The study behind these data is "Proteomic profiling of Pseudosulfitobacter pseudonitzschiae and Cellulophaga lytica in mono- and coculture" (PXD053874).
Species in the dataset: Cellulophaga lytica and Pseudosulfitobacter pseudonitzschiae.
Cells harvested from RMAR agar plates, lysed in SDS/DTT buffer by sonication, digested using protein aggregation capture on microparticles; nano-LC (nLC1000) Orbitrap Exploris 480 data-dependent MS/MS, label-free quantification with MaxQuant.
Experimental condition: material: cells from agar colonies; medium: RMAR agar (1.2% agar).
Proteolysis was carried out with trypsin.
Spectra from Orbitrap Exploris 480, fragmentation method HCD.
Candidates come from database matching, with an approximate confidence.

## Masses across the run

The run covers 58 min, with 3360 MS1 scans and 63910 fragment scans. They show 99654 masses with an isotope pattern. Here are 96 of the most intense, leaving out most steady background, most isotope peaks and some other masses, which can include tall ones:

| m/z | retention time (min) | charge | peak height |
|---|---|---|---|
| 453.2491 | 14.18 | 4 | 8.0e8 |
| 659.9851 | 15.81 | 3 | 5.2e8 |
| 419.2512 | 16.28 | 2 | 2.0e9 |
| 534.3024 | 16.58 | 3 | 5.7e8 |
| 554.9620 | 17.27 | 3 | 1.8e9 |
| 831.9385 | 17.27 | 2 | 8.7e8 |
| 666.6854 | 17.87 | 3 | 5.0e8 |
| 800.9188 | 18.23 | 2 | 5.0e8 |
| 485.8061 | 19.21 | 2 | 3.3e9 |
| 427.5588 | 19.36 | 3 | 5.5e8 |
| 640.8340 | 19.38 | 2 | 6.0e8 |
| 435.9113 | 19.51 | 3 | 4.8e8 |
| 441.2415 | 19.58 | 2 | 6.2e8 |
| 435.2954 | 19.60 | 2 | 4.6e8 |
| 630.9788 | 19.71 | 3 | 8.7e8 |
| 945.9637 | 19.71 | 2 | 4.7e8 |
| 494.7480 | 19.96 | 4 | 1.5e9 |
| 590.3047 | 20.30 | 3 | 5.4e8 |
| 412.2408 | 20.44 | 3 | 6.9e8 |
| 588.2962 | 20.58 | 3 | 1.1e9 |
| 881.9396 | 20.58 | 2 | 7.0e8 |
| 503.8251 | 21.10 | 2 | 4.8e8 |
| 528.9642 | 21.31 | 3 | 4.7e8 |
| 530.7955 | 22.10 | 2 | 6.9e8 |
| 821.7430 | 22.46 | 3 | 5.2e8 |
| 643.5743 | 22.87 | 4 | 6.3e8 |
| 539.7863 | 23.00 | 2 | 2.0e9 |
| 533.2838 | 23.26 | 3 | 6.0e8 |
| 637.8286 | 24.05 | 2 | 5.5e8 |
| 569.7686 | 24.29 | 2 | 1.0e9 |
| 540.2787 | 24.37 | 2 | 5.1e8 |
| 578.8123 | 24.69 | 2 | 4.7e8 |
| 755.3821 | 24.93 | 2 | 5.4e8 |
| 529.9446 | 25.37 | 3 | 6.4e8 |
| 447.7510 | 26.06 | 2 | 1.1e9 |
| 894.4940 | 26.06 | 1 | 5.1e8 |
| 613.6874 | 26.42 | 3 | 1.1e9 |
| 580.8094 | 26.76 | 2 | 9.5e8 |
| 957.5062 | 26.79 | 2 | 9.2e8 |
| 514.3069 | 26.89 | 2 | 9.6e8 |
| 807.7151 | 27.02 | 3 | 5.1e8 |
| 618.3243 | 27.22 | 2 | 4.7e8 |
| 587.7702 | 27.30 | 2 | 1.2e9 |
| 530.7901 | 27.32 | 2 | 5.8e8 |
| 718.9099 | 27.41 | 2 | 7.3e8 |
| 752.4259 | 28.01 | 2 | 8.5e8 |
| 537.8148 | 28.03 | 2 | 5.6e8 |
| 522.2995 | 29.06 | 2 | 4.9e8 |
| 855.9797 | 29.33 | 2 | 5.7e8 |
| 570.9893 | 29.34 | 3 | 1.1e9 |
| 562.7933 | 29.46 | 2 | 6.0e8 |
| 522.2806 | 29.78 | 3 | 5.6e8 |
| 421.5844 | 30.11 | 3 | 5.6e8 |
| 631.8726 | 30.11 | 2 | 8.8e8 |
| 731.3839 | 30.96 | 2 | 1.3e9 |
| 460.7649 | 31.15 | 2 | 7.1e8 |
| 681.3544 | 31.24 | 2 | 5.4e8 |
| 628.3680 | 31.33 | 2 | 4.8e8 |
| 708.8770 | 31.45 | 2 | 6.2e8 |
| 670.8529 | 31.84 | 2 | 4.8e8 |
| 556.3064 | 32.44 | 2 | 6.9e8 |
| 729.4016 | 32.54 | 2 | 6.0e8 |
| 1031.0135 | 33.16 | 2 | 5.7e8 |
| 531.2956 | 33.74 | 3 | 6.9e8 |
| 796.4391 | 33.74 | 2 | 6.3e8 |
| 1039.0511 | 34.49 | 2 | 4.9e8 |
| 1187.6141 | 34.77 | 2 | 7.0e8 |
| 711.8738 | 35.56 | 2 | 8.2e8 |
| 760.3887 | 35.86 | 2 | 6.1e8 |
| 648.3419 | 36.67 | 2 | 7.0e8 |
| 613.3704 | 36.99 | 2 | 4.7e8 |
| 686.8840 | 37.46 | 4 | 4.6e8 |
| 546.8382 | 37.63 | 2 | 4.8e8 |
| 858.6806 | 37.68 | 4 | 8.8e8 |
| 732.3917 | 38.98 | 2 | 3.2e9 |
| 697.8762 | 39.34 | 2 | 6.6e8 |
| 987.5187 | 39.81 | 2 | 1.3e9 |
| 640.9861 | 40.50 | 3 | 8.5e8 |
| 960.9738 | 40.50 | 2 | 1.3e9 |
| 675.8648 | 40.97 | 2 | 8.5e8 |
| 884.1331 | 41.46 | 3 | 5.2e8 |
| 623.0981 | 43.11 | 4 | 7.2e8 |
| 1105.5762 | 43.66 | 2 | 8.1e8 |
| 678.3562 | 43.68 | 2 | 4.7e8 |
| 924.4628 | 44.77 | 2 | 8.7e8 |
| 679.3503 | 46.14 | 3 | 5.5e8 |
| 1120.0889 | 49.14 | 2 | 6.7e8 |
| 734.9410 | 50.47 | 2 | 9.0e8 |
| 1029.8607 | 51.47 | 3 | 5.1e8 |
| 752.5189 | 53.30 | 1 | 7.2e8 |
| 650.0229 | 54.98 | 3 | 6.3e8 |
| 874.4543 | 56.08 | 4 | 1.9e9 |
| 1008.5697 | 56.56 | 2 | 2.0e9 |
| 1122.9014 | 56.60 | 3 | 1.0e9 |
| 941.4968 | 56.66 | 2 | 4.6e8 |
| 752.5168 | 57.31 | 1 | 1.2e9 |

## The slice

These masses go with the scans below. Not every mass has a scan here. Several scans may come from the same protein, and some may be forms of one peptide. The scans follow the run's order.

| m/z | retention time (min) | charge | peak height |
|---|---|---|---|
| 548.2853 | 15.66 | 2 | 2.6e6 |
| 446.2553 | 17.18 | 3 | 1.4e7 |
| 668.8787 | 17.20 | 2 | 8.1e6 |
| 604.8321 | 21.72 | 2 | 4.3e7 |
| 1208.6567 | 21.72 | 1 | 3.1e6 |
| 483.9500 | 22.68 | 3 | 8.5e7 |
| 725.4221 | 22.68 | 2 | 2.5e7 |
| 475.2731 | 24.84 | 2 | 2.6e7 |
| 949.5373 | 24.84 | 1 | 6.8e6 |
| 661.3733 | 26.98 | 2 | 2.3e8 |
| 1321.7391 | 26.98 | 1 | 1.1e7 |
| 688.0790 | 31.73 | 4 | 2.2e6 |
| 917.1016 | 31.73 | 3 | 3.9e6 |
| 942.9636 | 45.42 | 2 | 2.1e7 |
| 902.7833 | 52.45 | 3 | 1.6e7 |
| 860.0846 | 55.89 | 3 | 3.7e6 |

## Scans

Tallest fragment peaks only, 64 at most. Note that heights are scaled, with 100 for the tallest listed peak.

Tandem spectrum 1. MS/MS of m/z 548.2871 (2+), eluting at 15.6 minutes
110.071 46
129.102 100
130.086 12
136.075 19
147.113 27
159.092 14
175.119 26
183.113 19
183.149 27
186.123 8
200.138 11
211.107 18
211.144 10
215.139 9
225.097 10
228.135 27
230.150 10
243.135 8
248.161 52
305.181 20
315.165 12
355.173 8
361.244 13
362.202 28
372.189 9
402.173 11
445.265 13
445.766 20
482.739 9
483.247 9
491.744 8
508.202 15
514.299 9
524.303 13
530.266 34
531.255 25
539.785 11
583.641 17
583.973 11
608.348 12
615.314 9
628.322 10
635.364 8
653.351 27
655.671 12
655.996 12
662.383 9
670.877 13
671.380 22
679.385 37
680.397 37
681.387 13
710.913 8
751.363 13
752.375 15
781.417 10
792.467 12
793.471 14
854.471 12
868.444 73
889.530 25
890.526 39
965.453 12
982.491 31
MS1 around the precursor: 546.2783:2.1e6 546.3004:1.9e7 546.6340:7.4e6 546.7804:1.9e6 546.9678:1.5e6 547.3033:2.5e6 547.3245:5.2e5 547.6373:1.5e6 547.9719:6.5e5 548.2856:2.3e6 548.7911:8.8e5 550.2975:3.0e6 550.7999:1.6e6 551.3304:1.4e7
Labelled peaks: y1-18 129.102; y1-17 130.086; immonium Y 136.075; y1 147.113; a2 200.138; b2-17 211.107; b2 228.135; y2-18 230.150; y2 248.161; b3 315.165; y3 361.244; y8-18^2 482.739; y8^2 491.744; internal SQEY 508.202; y4 524.303; y5 653.351; y6 781.417; y7 868.444; y8-17 965.453; y8 982.491
Likeliest peptide: LNSQEYITK, probability 0.99
Source protein: Fructose-bisphosphate aldolase (Celly_0650, F0RB83)

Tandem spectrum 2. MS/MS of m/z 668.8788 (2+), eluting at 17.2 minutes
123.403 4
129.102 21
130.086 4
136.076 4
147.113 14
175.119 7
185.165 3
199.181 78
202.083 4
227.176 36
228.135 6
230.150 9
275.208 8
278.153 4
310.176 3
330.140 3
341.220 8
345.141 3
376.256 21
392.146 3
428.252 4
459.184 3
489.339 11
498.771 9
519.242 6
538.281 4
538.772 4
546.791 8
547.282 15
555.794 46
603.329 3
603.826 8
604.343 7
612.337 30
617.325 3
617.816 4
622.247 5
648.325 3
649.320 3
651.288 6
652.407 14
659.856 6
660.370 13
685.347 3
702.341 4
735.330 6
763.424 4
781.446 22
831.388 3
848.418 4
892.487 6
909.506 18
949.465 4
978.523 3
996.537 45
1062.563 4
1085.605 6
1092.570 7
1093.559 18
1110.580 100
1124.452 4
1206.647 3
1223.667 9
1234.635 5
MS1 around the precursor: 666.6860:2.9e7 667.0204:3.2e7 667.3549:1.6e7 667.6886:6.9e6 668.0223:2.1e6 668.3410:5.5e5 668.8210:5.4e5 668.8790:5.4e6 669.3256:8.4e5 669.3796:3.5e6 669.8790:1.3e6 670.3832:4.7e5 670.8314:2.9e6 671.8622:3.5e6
Compared with scan 1, the neutral mass is about 241.18 Da heavier. Shared peaks include that scan's y1. Shifted by that mass, divided by the ion's charge: scan 1's y2 to 489.339 (y4 here), y8 to 1223.667 (y10 here), y8^2 to 612.337 (y10^2 here).
Labelled peaks: y1-18 129.102; y1-17 130.086; immonium Y 136.076; y1 147.113; a2 199.181; internal NS 202.083; b2 227.176; internal LN 228.135; internal TK 230.150; y2 275.208; internal NSQ 330.140; b3 341.220; internal SQE 345.141; y3 376.256; b4 428.252; internal NSQE 459.184; y4 489.339; y8^2 498.771; y9-18^2 546.791; y9-17^2 547.282; y9^2 555.794; y10-18^2 603.329; y10-17^2 603.826; y10^2 612.337; y5 652.407; prec-17^2 660.370; b6 685.347; y6 781.446; b7-17 831.388; b7 848.418; y7-17 892.487; y7 909.506; y8-18 978.523; y8 996.537; y9-18 1092.570; y9-17 1093.559; y9 1110.580; y10-17 1206.647; y10 1223.667
Likeliest peptide: LLNSQEYITKK, probability 0.99
Source protein: Fructose-bisphosphate aldolase (Celly_0650, F0RB83)

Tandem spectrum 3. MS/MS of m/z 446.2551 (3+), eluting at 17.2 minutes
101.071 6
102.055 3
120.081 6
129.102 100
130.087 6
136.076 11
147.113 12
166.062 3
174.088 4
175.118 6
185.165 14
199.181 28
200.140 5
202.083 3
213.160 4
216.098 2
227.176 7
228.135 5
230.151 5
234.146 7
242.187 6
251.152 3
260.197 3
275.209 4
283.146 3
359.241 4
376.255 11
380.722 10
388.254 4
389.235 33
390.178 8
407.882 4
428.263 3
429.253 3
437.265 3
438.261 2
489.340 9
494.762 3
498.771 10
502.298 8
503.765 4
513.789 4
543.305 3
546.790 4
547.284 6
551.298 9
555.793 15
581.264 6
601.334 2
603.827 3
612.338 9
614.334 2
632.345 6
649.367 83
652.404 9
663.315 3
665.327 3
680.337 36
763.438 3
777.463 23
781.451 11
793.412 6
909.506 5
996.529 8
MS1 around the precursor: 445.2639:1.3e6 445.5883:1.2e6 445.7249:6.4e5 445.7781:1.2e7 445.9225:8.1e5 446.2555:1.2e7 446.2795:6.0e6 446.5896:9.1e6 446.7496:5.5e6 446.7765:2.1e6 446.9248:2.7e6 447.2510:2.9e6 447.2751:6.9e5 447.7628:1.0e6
Same neutral mass as scan 2, at another charge and at about the same time. The peaks in common include that scan's y4, y5, y6, y7, y8, y8^2, y9^2 and y10^2.
Labelled peaks: immonium Q 101.071; immonium E 102.055; y1-18 129.102; y1-17 130.087; immonium Y 136.076; y1 147.113; a2 199.181; b2 227.176; y2 275.209; y3 376.255; y4 489.340; y8^2 498.771; y9-18^2 546.790; y9-17^2 547.284; y9^2 555.793; y10-17^2 603.827; y10^2 612.338; y5 652.404; y6-18 763.438; y6 781.451; y7 909.506; y8 996.529
Likeliest peptide: LLNSQEYITKK, probability 0.99
Source protein: Fructose-bisphosphate aldolase (Celly_0650, F0RB83)

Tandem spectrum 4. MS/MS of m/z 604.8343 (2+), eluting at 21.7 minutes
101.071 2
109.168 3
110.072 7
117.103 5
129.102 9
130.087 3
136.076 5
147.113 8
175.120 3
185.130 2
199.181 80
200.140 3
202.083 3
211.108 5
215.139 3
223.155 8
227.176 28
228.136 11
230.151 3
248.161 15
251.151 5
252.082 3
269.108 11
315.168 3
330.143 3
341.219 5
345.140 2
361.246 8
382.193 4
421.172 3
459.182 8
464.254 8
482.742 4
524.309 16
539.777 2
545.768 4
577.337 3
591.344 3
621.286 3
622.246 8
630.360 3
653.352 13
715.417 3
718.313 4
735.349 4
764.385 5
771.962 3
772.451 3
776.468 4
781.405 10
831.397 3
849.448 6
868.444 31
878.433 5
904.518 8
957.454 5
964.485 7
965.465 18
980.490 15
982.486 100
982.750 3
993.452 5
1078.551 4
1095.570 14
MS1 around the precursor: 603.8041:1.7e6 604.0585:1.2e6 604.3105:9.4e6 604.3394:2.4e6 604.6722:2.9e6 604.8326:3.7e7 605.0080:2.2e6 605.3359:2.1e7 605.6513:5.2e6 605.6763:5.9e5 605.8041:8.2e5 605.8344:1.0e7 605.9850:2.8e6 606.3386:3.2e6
Compared with scan 1, the neutral mass is about 113.09 Da heavier. The peaks in common include that scan's y1, y2, y3, y4, y5, y6, y7 and y8.
Labelled peaks: immonium Q 101.071; y1-18 129.102; y1-17 130.087; immonium Y 136.076; y1 147.113; a2 199.181; internal LN-28 200.140; internal NS 202.083; internal IT 215.139; b2 227.176; internal LN 228.136; y2-18 230.151; y2 248.161; internal LNS 315.168; internal NSQ 330.143; b3 341.219; internal SQE 345.140; y3 361.246; internal QEY 421.172; internal NSQE 459.182; y8-18^2 482.742; y4 524.309; y9-17^2 539.777; y5 653.352; y6-17 764.385; y6 781.405; b7-17 831.397; y7 868.444; y8-17 965.465; y8 982.486; y9-17 1078.551; y9 1095.570
Likeliest peptide: LLNSQEYITK, probability 0.99
Source protein: Fructose-bisphosphate aldolase (Celly_0650, F0RB83)

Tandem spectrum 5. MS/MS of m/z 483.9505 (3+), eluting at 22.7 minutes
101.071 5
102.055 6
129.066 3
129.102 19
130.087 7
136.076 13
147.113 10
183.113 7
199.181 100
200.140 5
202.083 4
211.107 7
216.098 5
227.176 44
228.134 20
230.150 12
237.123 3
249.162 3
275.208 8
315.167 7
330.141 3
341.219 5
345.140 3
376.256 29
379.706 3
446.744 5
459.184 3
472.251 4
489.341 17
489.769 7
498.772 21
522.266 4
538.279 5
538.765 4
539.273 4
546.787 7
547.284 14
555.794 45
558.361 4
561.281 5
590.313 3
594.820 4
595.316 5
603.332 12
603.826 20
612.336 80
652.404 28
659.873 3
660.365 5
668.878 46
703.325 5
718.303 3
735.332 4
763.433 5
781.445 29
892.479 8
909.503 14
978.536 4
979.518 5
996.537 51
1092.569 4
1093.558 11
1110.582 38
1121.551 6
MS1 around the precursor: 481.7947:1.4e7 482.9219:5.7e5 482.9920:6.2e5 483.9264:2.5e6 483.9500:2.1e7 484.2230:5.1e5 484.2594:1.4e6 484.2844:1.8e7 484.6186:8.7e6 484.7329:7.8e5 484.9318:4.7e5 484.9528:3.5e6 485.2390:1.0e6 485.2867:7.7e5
Against scan 3, this peptide measures about 113.09 Da heavier. Shared peaks include that scan's y4, y5, y6, y7, y8, y8^2, y9^2 and y10^2.
Labelled peaks: immonium Q 101.071; immonium E 102.055; y1-18 129.102; y1-17 130.087; immonium Y 136.076; y1 147.113; a2 199.181; internal LN-28 200.140; internal NS 202.083; internal SQ 216.098; b2 227.176; internal LN 228.134; internal TK 230.150; y2 275.208; internal LNS 315.167; internal NSQ 330.141; internal LLN 341.219; internal SQE 345.140; y3 376.256; y7-17^2 446.744; internal NSQE 459.184; y4 489.341; y8-18^2 489.769; y8^2 498.772; y9-18^2 546.787; y9-17^2 547.284; y9^2 555.794; y10-18^2 603.332; y10-17^2 603.826; y10^2 612.336; y5 652.404; y11-18^2 659.873; y11-17^2 660.365; y11^2 668.878; y6-18 763.433; y6 781.445; y7-17 892.479; y7 909.503; y8-17 979.518; y8 996.537; y9-18 1092.569; y9-17 1093.558; y9 1110.582
Likeliest peptide: ILLNSQEYITKK, probability 0.99
Source protein: Fructose-bisphosphate aldolase (Celly_0650, F0RB83)

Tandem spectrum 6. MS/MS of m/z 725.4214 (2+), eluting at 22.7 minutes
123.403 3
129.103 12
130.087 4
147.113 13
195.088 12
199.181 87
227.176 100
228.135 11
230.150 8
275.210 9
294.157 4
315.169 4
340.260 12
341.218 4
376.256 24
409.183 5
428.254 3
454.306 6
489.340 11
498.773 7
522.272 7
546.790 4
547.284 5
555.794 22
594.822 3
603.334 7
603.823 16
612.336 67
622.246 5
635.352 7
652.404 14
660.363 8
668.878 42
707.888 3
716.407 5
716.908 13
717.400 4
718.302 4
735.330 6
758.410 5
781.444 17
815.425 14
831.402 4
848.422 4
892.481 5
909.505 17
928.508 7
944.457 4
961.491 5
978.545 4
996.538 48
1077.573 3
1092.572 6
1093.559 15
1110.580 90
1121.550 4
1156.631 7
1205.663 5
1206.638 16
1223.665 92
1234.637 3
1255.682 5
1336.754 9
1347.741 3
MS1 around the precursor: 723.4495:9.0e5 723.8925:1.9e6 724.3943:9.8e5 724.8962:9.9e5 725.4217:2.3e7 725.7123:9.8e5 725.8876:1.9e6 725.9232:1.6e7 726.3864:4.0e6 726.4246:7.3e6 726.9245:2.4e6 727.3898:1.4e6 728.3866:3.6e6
Same neutral mass as scan 5, at another charge and at about the same time. The peaks in common include that scan's y6, y7, y8, y8^2, y9, y9^2, y10^2 and y11^2.
Labelled peaks: y1-18 129.103; y1-17 130.087; y1 147.113; a2 199.181; b2 227.176; internal LN 228.135; internal TK 230.150; y2 275.210; internal LNS 315.169; b3 340.260; internal LLN 341.218; y3 376.256; internal LLNS 428.254; b4 454.306; y4 489.340; y8^2 498.773; y9-18^2 546.790; y9-17^2 547.284; y9^2 555.794; y10-18^2 603.334; y10-17^2 603.823; y10^2 612.336; y5 652.404; y11-17^2 660.363; y11^2 668.878; prec-17^2 716.908; y6 781.444; y7-17 892.481; y7 909.505; y8 996.538; y9-18 1092.572; y9-17 1093.559; y9 1110.580; y10-18 1205.663; y10-17 1206.638; y10 1223.665; y11 1336.754
Likeliest peptide: ILLNSQEYITKK, probability 0.99
Source protein: Fructose-bisphosphate aldolase (Celly_0650, F0RB83)
Likely also present: GHVDLLGPASEVQK, charge 2, m/z 725.39; its peaks: b2 195.088; b3 294.157; b4 409.183; b6 635.352; y7 758.410; y8 815.425; y9 928.508

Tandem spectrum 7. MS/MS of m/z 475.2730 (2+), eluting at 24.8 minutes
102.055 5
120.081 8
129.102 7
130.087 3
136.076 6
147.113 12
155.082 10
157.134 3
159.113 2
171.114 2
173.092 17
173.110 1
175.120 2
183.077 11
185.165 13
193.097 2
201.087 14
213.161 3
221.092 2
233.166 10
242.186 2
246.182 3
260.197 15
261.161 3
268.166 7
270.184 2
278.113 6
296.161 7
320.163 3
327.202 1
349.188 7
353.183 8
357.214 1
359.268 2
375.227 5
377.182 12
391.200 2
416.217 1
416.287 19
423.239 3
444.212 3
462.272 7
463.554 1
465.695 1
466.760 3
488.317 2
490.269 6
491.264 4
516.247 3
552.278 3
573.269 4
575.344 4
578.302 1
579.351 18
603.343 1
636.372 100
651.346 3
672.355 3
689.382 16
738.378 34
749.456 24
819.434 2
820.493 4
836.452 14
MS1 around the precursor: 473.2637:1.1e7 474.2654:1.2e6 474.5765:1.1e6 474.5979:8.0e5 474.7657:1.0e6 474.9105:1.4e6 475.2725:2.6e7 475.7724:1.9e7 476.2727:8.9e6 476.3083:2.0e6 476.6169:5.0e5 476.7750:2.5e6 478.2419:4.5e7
Labelled peaks: a1 102.055; y1-18 129.102; y1-17 130.087; immonium Y 136.076; y1 147.113; internal IG 171.114; a2 173.092; b2-18 183.077; internal VI-28 185.165; internal GY-28 193.097; b2 201.087; internal VI 213.161; internal GY 221.092; y2-18 242.186; y2 260.197; internal GVI 270.184; internal GYG 278.113; b3-18 296.161; internal YGV 320.163; b4-18 353.183; y3 359.268; internal GYGV 377.182; internal IGYG 391.200; y4 416.287; prec-17^2 466.760; b5-18 516.247; b6-18 573.269; y5 579.351; y6 636.372; y7 749.456; y8 820.493
Likeliest peptide: EAIGYGVIK, probability 0.99
Source protein: Fructose-bisphosphate aldolase (Celly_0650, F0RB83)

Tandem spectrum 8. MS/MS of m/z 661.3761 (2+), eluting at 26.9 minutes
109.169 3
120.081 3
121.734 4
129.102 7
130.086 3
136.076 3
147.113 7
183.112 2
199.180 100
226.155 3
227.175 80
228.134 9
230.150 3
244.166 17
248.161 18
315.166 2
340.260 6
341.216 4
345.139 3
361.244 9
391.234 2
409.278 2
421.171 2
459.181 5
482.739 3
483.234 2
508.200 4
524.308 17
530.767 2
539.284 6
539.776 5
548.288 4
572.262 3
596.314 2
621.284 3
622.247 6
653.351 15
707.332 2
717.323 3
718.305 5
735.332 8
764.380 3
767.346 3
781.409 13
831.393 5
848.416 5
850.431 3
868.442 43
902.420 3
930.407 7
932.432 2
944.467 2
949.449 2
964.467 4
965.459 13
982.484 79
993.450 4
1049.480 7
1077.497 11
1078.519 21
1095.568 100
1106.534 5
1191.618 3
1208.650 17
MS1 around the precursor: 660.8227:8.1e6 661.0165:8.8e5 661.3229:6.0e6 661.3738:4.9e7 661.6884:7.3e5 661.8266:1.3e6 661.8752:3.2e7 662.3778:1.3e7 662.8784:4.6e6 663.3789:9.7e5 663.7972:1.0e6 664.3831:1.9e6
Compared with scan 4, this peptide measures about 113.08 Da heavier. Recurring here: that scan's y2, y3, y4, y5, y6, y7, y8 and y9.
Labelled peaks: y1-18 129.102; y1-17 130.086; immonium Y 136.076; y1 147.113; a2 199.180; b2 227.175; internal LN 228.134; y2-18 230.150; y2 248.161; internal LNS 315.166; b3 340.260; internal LLN 341.216; internal SQE 345.139; y3 361.244; internal QEY 421.171; internal NSQE 459.181; y8-18^2 482.739; y8-17^2 483.234; internal SQEY 508.200; y4 524.308; y9-18^2 539.284; y9-17^2 539.776; y9^2 548.288; y10-17^2 596.314; y5 653.351; y6-17 764.380; y6 781.409; y7-18 850.431; y7 868.442; b8-17 944.467; y8-18 964.467; y8-17 965.459; y8 982.484; y9 1095.568; y10-17 1191.618; y10 1208.650
Likeliest peptide: ILLNSQEYITK, probability 0.99
Source protein: Fructose-bisphosphate aldolase (Celly_0650, F0RB83)

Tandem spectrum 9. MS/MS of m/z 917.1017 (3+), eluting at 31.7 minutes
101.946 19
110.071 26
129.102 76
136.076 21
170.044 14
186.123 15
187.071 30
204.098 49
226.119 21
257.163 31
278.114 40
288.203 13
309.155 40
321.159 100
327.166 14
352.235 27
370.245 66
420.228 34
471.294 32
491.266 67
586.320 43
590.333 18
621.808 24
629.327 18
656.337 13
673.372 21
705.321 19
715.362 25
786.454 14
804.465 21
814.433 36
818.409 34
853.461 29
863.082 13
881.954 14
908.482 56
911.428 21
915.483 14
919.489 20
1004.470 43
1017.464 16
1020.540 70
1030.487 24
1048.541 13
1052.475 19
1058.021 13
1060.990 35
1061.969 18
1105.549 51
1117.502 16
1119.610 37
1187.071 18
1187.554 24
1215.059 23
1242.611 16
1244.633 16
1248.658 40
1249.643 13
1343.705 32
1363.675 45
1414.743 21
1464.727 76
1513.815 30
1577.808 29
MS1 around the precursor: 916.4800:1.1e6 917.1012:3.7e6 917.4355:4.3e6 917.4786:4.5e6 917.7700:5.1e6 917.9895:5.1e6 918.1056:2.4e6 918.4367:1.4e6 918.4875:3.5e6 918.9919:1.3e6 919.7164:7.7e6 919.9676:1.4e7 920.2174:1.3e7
Labelled peaks: immonium H 110.071; immonium Y 136.076; b2 278.114; y2 288.203; y12^2 621.808; y15^2 818.409; prec-17^3 911.428; y10 1048.541; y19^2 1058.021; y11 1105.549; y21^2 1187.071; y12 1242.611
Likeliest peptide: YNVEENHIDFVFHGGSGSTLEEIR, probability 0.90
Source protein: Fructose-bisphosphate aldolase (Celly_0650, F0RB83)

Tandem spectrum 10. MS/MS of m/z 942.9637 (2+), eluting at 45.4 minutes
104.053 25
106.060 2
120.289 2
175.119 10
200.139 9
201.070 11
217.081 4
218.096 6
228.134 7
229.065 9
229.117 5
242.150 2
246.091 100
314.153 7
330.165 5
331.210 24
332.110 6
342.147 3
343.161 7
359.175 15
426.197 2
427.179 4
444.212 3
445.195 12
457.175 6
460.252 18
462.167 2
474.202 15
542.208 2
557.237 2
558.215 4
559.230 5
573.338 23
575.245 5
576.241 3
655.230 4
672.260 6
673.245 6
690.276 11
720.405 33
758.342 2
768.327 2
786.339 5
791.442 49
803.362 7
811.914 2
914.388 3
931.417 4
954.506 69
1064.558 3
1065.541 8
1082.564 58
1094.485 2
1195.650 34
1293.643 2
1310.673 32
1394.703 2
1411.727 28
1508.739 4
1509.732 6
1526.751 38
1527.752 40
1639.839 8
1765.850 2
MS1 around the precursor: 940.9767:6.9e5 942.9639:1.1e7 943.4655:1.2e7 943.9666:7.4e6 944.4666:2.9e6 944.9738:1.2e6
Labelled peaks: immonium M 104.053; y1 175.119; internal NI-28 200.139; internal DT 217.081; a2 218.096; internal NI 228.134; b2-17 229.065; internal ID 229.117; internal LQ 242.150; b2 246.091; internal IDT 330.165; y3 331.210; internal DTD 332.110; b3-17 342.147; internal NID 343.161; b3 359.175; internal NIDT 444.212; internal IDTD 445.195; b4-17 457.175; y4 460.252; b4 474.202; b5-18 557.237; y5 573.338; b5 575.245; b6-18 672.260; b6-17 673.245; b6 690.276; y6 720.405; b7-17 786.339; y7 791.442; b7 803.362; y14-17^2 811.914; b8-17 914.388; b8 931.417; y8 954.506; y9-18 1064.558; y9-17 1065.541; y9 1082.564; b9 1094.485; y10 1195.650; y11-17 1293.643; y11 1310.673; y12-17 1394.703; y12 1411.727; y13-18 1508.739; y13-17 1509.732; y13 1526.751; y13+i 1527.752; y14 1639.839
Likeliest peptide: MNIDTDLQYAFLEGVR, probability 0.98
Source protein: Fructose-bisphosphate aldolase (Celly_0650, F0RB83)

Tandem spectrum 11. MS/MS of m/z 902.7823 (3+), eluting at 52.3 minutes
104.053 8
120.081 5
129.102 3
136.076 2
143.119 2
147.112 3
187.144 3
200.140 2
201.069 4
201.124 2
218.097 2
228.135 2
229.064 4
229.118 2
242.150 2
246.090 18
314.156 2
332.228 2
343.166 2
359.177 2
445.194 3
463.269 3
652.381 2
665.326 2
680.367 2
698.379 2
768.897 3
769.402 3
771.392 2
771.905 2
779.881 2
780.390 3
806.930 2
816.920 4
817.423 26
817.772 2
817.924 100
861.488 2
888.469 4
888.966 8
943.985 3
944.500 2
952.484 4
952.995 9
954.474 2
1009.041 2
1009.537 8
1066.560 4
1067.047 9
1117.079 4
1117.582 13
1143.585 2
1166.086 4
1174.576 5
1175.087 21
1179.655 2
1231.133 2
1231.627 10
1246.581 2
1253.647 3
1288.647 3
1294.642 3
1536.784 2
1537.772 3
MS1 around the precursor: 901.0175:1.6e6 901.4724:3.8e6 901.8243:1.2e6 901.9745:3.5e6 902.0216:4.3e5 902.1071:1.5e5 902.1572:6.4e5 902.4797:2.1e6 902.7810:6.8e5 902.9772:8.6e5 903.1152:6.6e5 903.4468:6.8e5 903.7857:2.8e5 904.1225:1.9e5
Labelled peaks: immonium M 104.053; immonium F 120.081; y1-18 129.102; immonium Y 136.076; y1 147.112; a2 218.097; b2-17 229.064; b2 246.090; y3 332.228; b3 359.177; internal IDTD 445.194; y4 463.269; y14^2 806.930; y15^2 888.469; y16-17^2 943.985; y16^2 952.484; y17^2 1009.041; y18^2 1066.560; y19^2 1117.079; y20-17^2 1166.086; y20^2 1174.576; y21^2 1231.133
Likeliest peptide: MNIDTDLQYAFLEGVRDYVMGKK, probability 0.99
Source protein: Fructose-bisphosphate aldolase (Celly_0650, F0RB83)

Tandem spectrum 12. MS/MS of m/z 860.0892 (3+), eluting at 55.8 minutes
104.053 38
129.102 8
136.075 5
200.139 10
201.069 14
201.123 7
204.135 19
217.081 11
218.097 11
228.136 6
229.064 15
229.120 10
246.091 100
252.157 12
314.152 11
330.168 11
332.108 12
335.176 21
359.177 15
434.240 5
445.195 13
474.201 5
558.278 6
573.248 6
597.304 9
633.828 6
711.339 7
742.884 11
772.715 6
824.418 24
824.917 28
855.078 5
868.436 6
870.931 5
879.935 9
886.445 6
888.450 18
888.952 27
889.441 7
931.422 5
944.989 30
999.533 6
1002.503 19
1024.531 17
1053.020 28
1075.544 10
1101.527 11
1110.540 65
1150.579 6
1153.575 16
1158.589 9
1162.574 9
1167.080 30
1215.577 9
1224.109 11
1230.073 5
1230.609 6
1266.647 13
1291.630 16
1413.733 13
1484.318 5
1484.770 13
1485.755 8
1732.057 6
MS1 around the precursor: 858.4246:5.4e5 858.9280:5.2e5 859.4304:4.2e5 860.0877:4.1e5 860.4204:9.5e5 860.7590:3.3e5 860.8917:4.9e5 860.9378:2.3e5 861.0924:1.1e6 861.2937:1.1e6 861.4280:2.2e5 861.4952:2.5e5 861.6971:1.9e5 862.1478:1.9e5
Compared with scan 11, the neutral mass is about 128.08 Da lighter. The peaks in common include scan 11's b2 and b3. Shifted by that mass, divided by the ion's charge: that scan's y14^2 to 742.884 (y13^2 here), y15^2 to 824.418 (y14^2 here), y16^2 to 888.450 (y15^2 here), y17^2 to 944.989 (y16^2 here), y18^2 to 1002.503 (y17^2 here).
Labelled peaks: immonium M 104.053; y1-18 129.102; immonium Y 136.075; internal NI-28 200.139; internal ID-28 201.123; y2 204.135; internal DT 217.081; a2 218.097; internal NI 228.136; b2-17 229.064; internal ID 229.120; b2 246.091; internal IDT 330.168; internal DTD 332.108; y3 335.176; b3 359.177; y4 434.240; internal IDTD 445.195; b4 474.201; y5 597.304; y11^2 633.828; y13^2 742.884; y14^2 824.418; y14^2+i 824.917; y7 868.436; y15-17^2 879.935; y15^2 888.450; y15^2+i 888.952; b8 931.422; y16^2 944.989; y17^2 1002.503; y9 1024.531; y18^2 1053.020; y19-18^2 1101.527; y19^2 1110.540; y10 1153.575; y20^2 1167.080; y21-17^2 1215.577; y21^2 1224.109; y11 1266.647; y12 1413.733; y13 1484.770
Likeliest peptide: MNIDTDLQYAFLEGVRDYVMGK, probability 0.90
Source protein: Fructose-bisphosphate aldolase (Celly_0650, F0RB83)

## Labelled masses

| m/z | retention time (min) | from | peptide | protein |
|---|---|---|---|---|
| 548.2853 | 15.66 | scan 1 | LNSQEYITK | Fructose-bisphosphate aldolase (F0RB83) |
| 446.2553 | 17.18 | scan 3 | LLNSQEYITKK | Fructose-bisphosphate aldolase (F0RB83) |
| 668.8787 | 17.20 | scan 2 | LLNSQEYITKK | Fructose-bisphosphate aldolase (F0RB83) |
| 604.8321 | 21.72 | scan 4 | LLNSQEYITK | Fructose-bisphosphate aldolase (F0RB83) |
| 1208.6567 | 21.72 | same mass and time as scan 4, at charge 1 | LLNSQEYITK | Fructose-bisphosphate aldolase (F0RB83) |
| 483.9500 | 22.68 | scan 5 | ILLNSQEYITKK | Fructose-bisphosphate aldolase (F0RB83) |
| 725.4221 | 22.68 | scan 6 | ILLNSQEYITKK | Fructose-bisphosphate aldolase (F0RB83) |
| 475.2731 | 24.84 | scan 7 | EAIGYGVIK | Fructose-bisphosphate aldolase (F0RB83) |
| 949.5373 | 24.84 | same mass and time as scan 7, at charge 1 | EAIGYGVIK | Fructose-bisphosphate aldolase (F0RB83) |
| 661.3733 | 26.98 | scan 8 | ILLNSQEYITK | Fructose-bisphosphate aldolase (F0RB83) |
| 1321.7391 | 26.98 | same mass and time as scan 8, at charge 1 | ILLNSQEYITK | Fructose-bisphosphate aldolase (F0RB83) |
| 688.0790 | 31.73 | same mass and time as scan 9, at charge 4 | YNVEENHIDFVFHGGSGSTLEEIR | Fructose-bisphosphate aldolase (F0RB83) |
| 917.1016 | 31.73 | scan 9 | YNVEENHIDFVFHGGSGSTLEEIR | Fructose-bisphosphate aldolase (F0RB83) |
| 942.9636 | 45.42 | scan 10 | MNIDTDLQYAFLEGVR | Fructose-bisphosphate aldolase (F0RB83) |
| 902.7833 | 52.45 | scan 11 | MNIDTDLQYAFLEGVRDYVMGKK | Fructose-bisphosphate aldolase (F0RB83) |
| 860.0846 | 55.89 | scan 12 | MNIDTDLQYAFLEGVRDYVMGK | Fructose-bisphosphate aldolase (F0RB83) |

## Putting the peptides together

- Scans 1, 2, 3, 4, 5, 6, 7, 8, 9, 10, 11 and 12: 10 peptides of Fructose-bisphosphate aldolase (Celly_0650, F0RB83). These scans cover residues 237-304 of its 355 residues.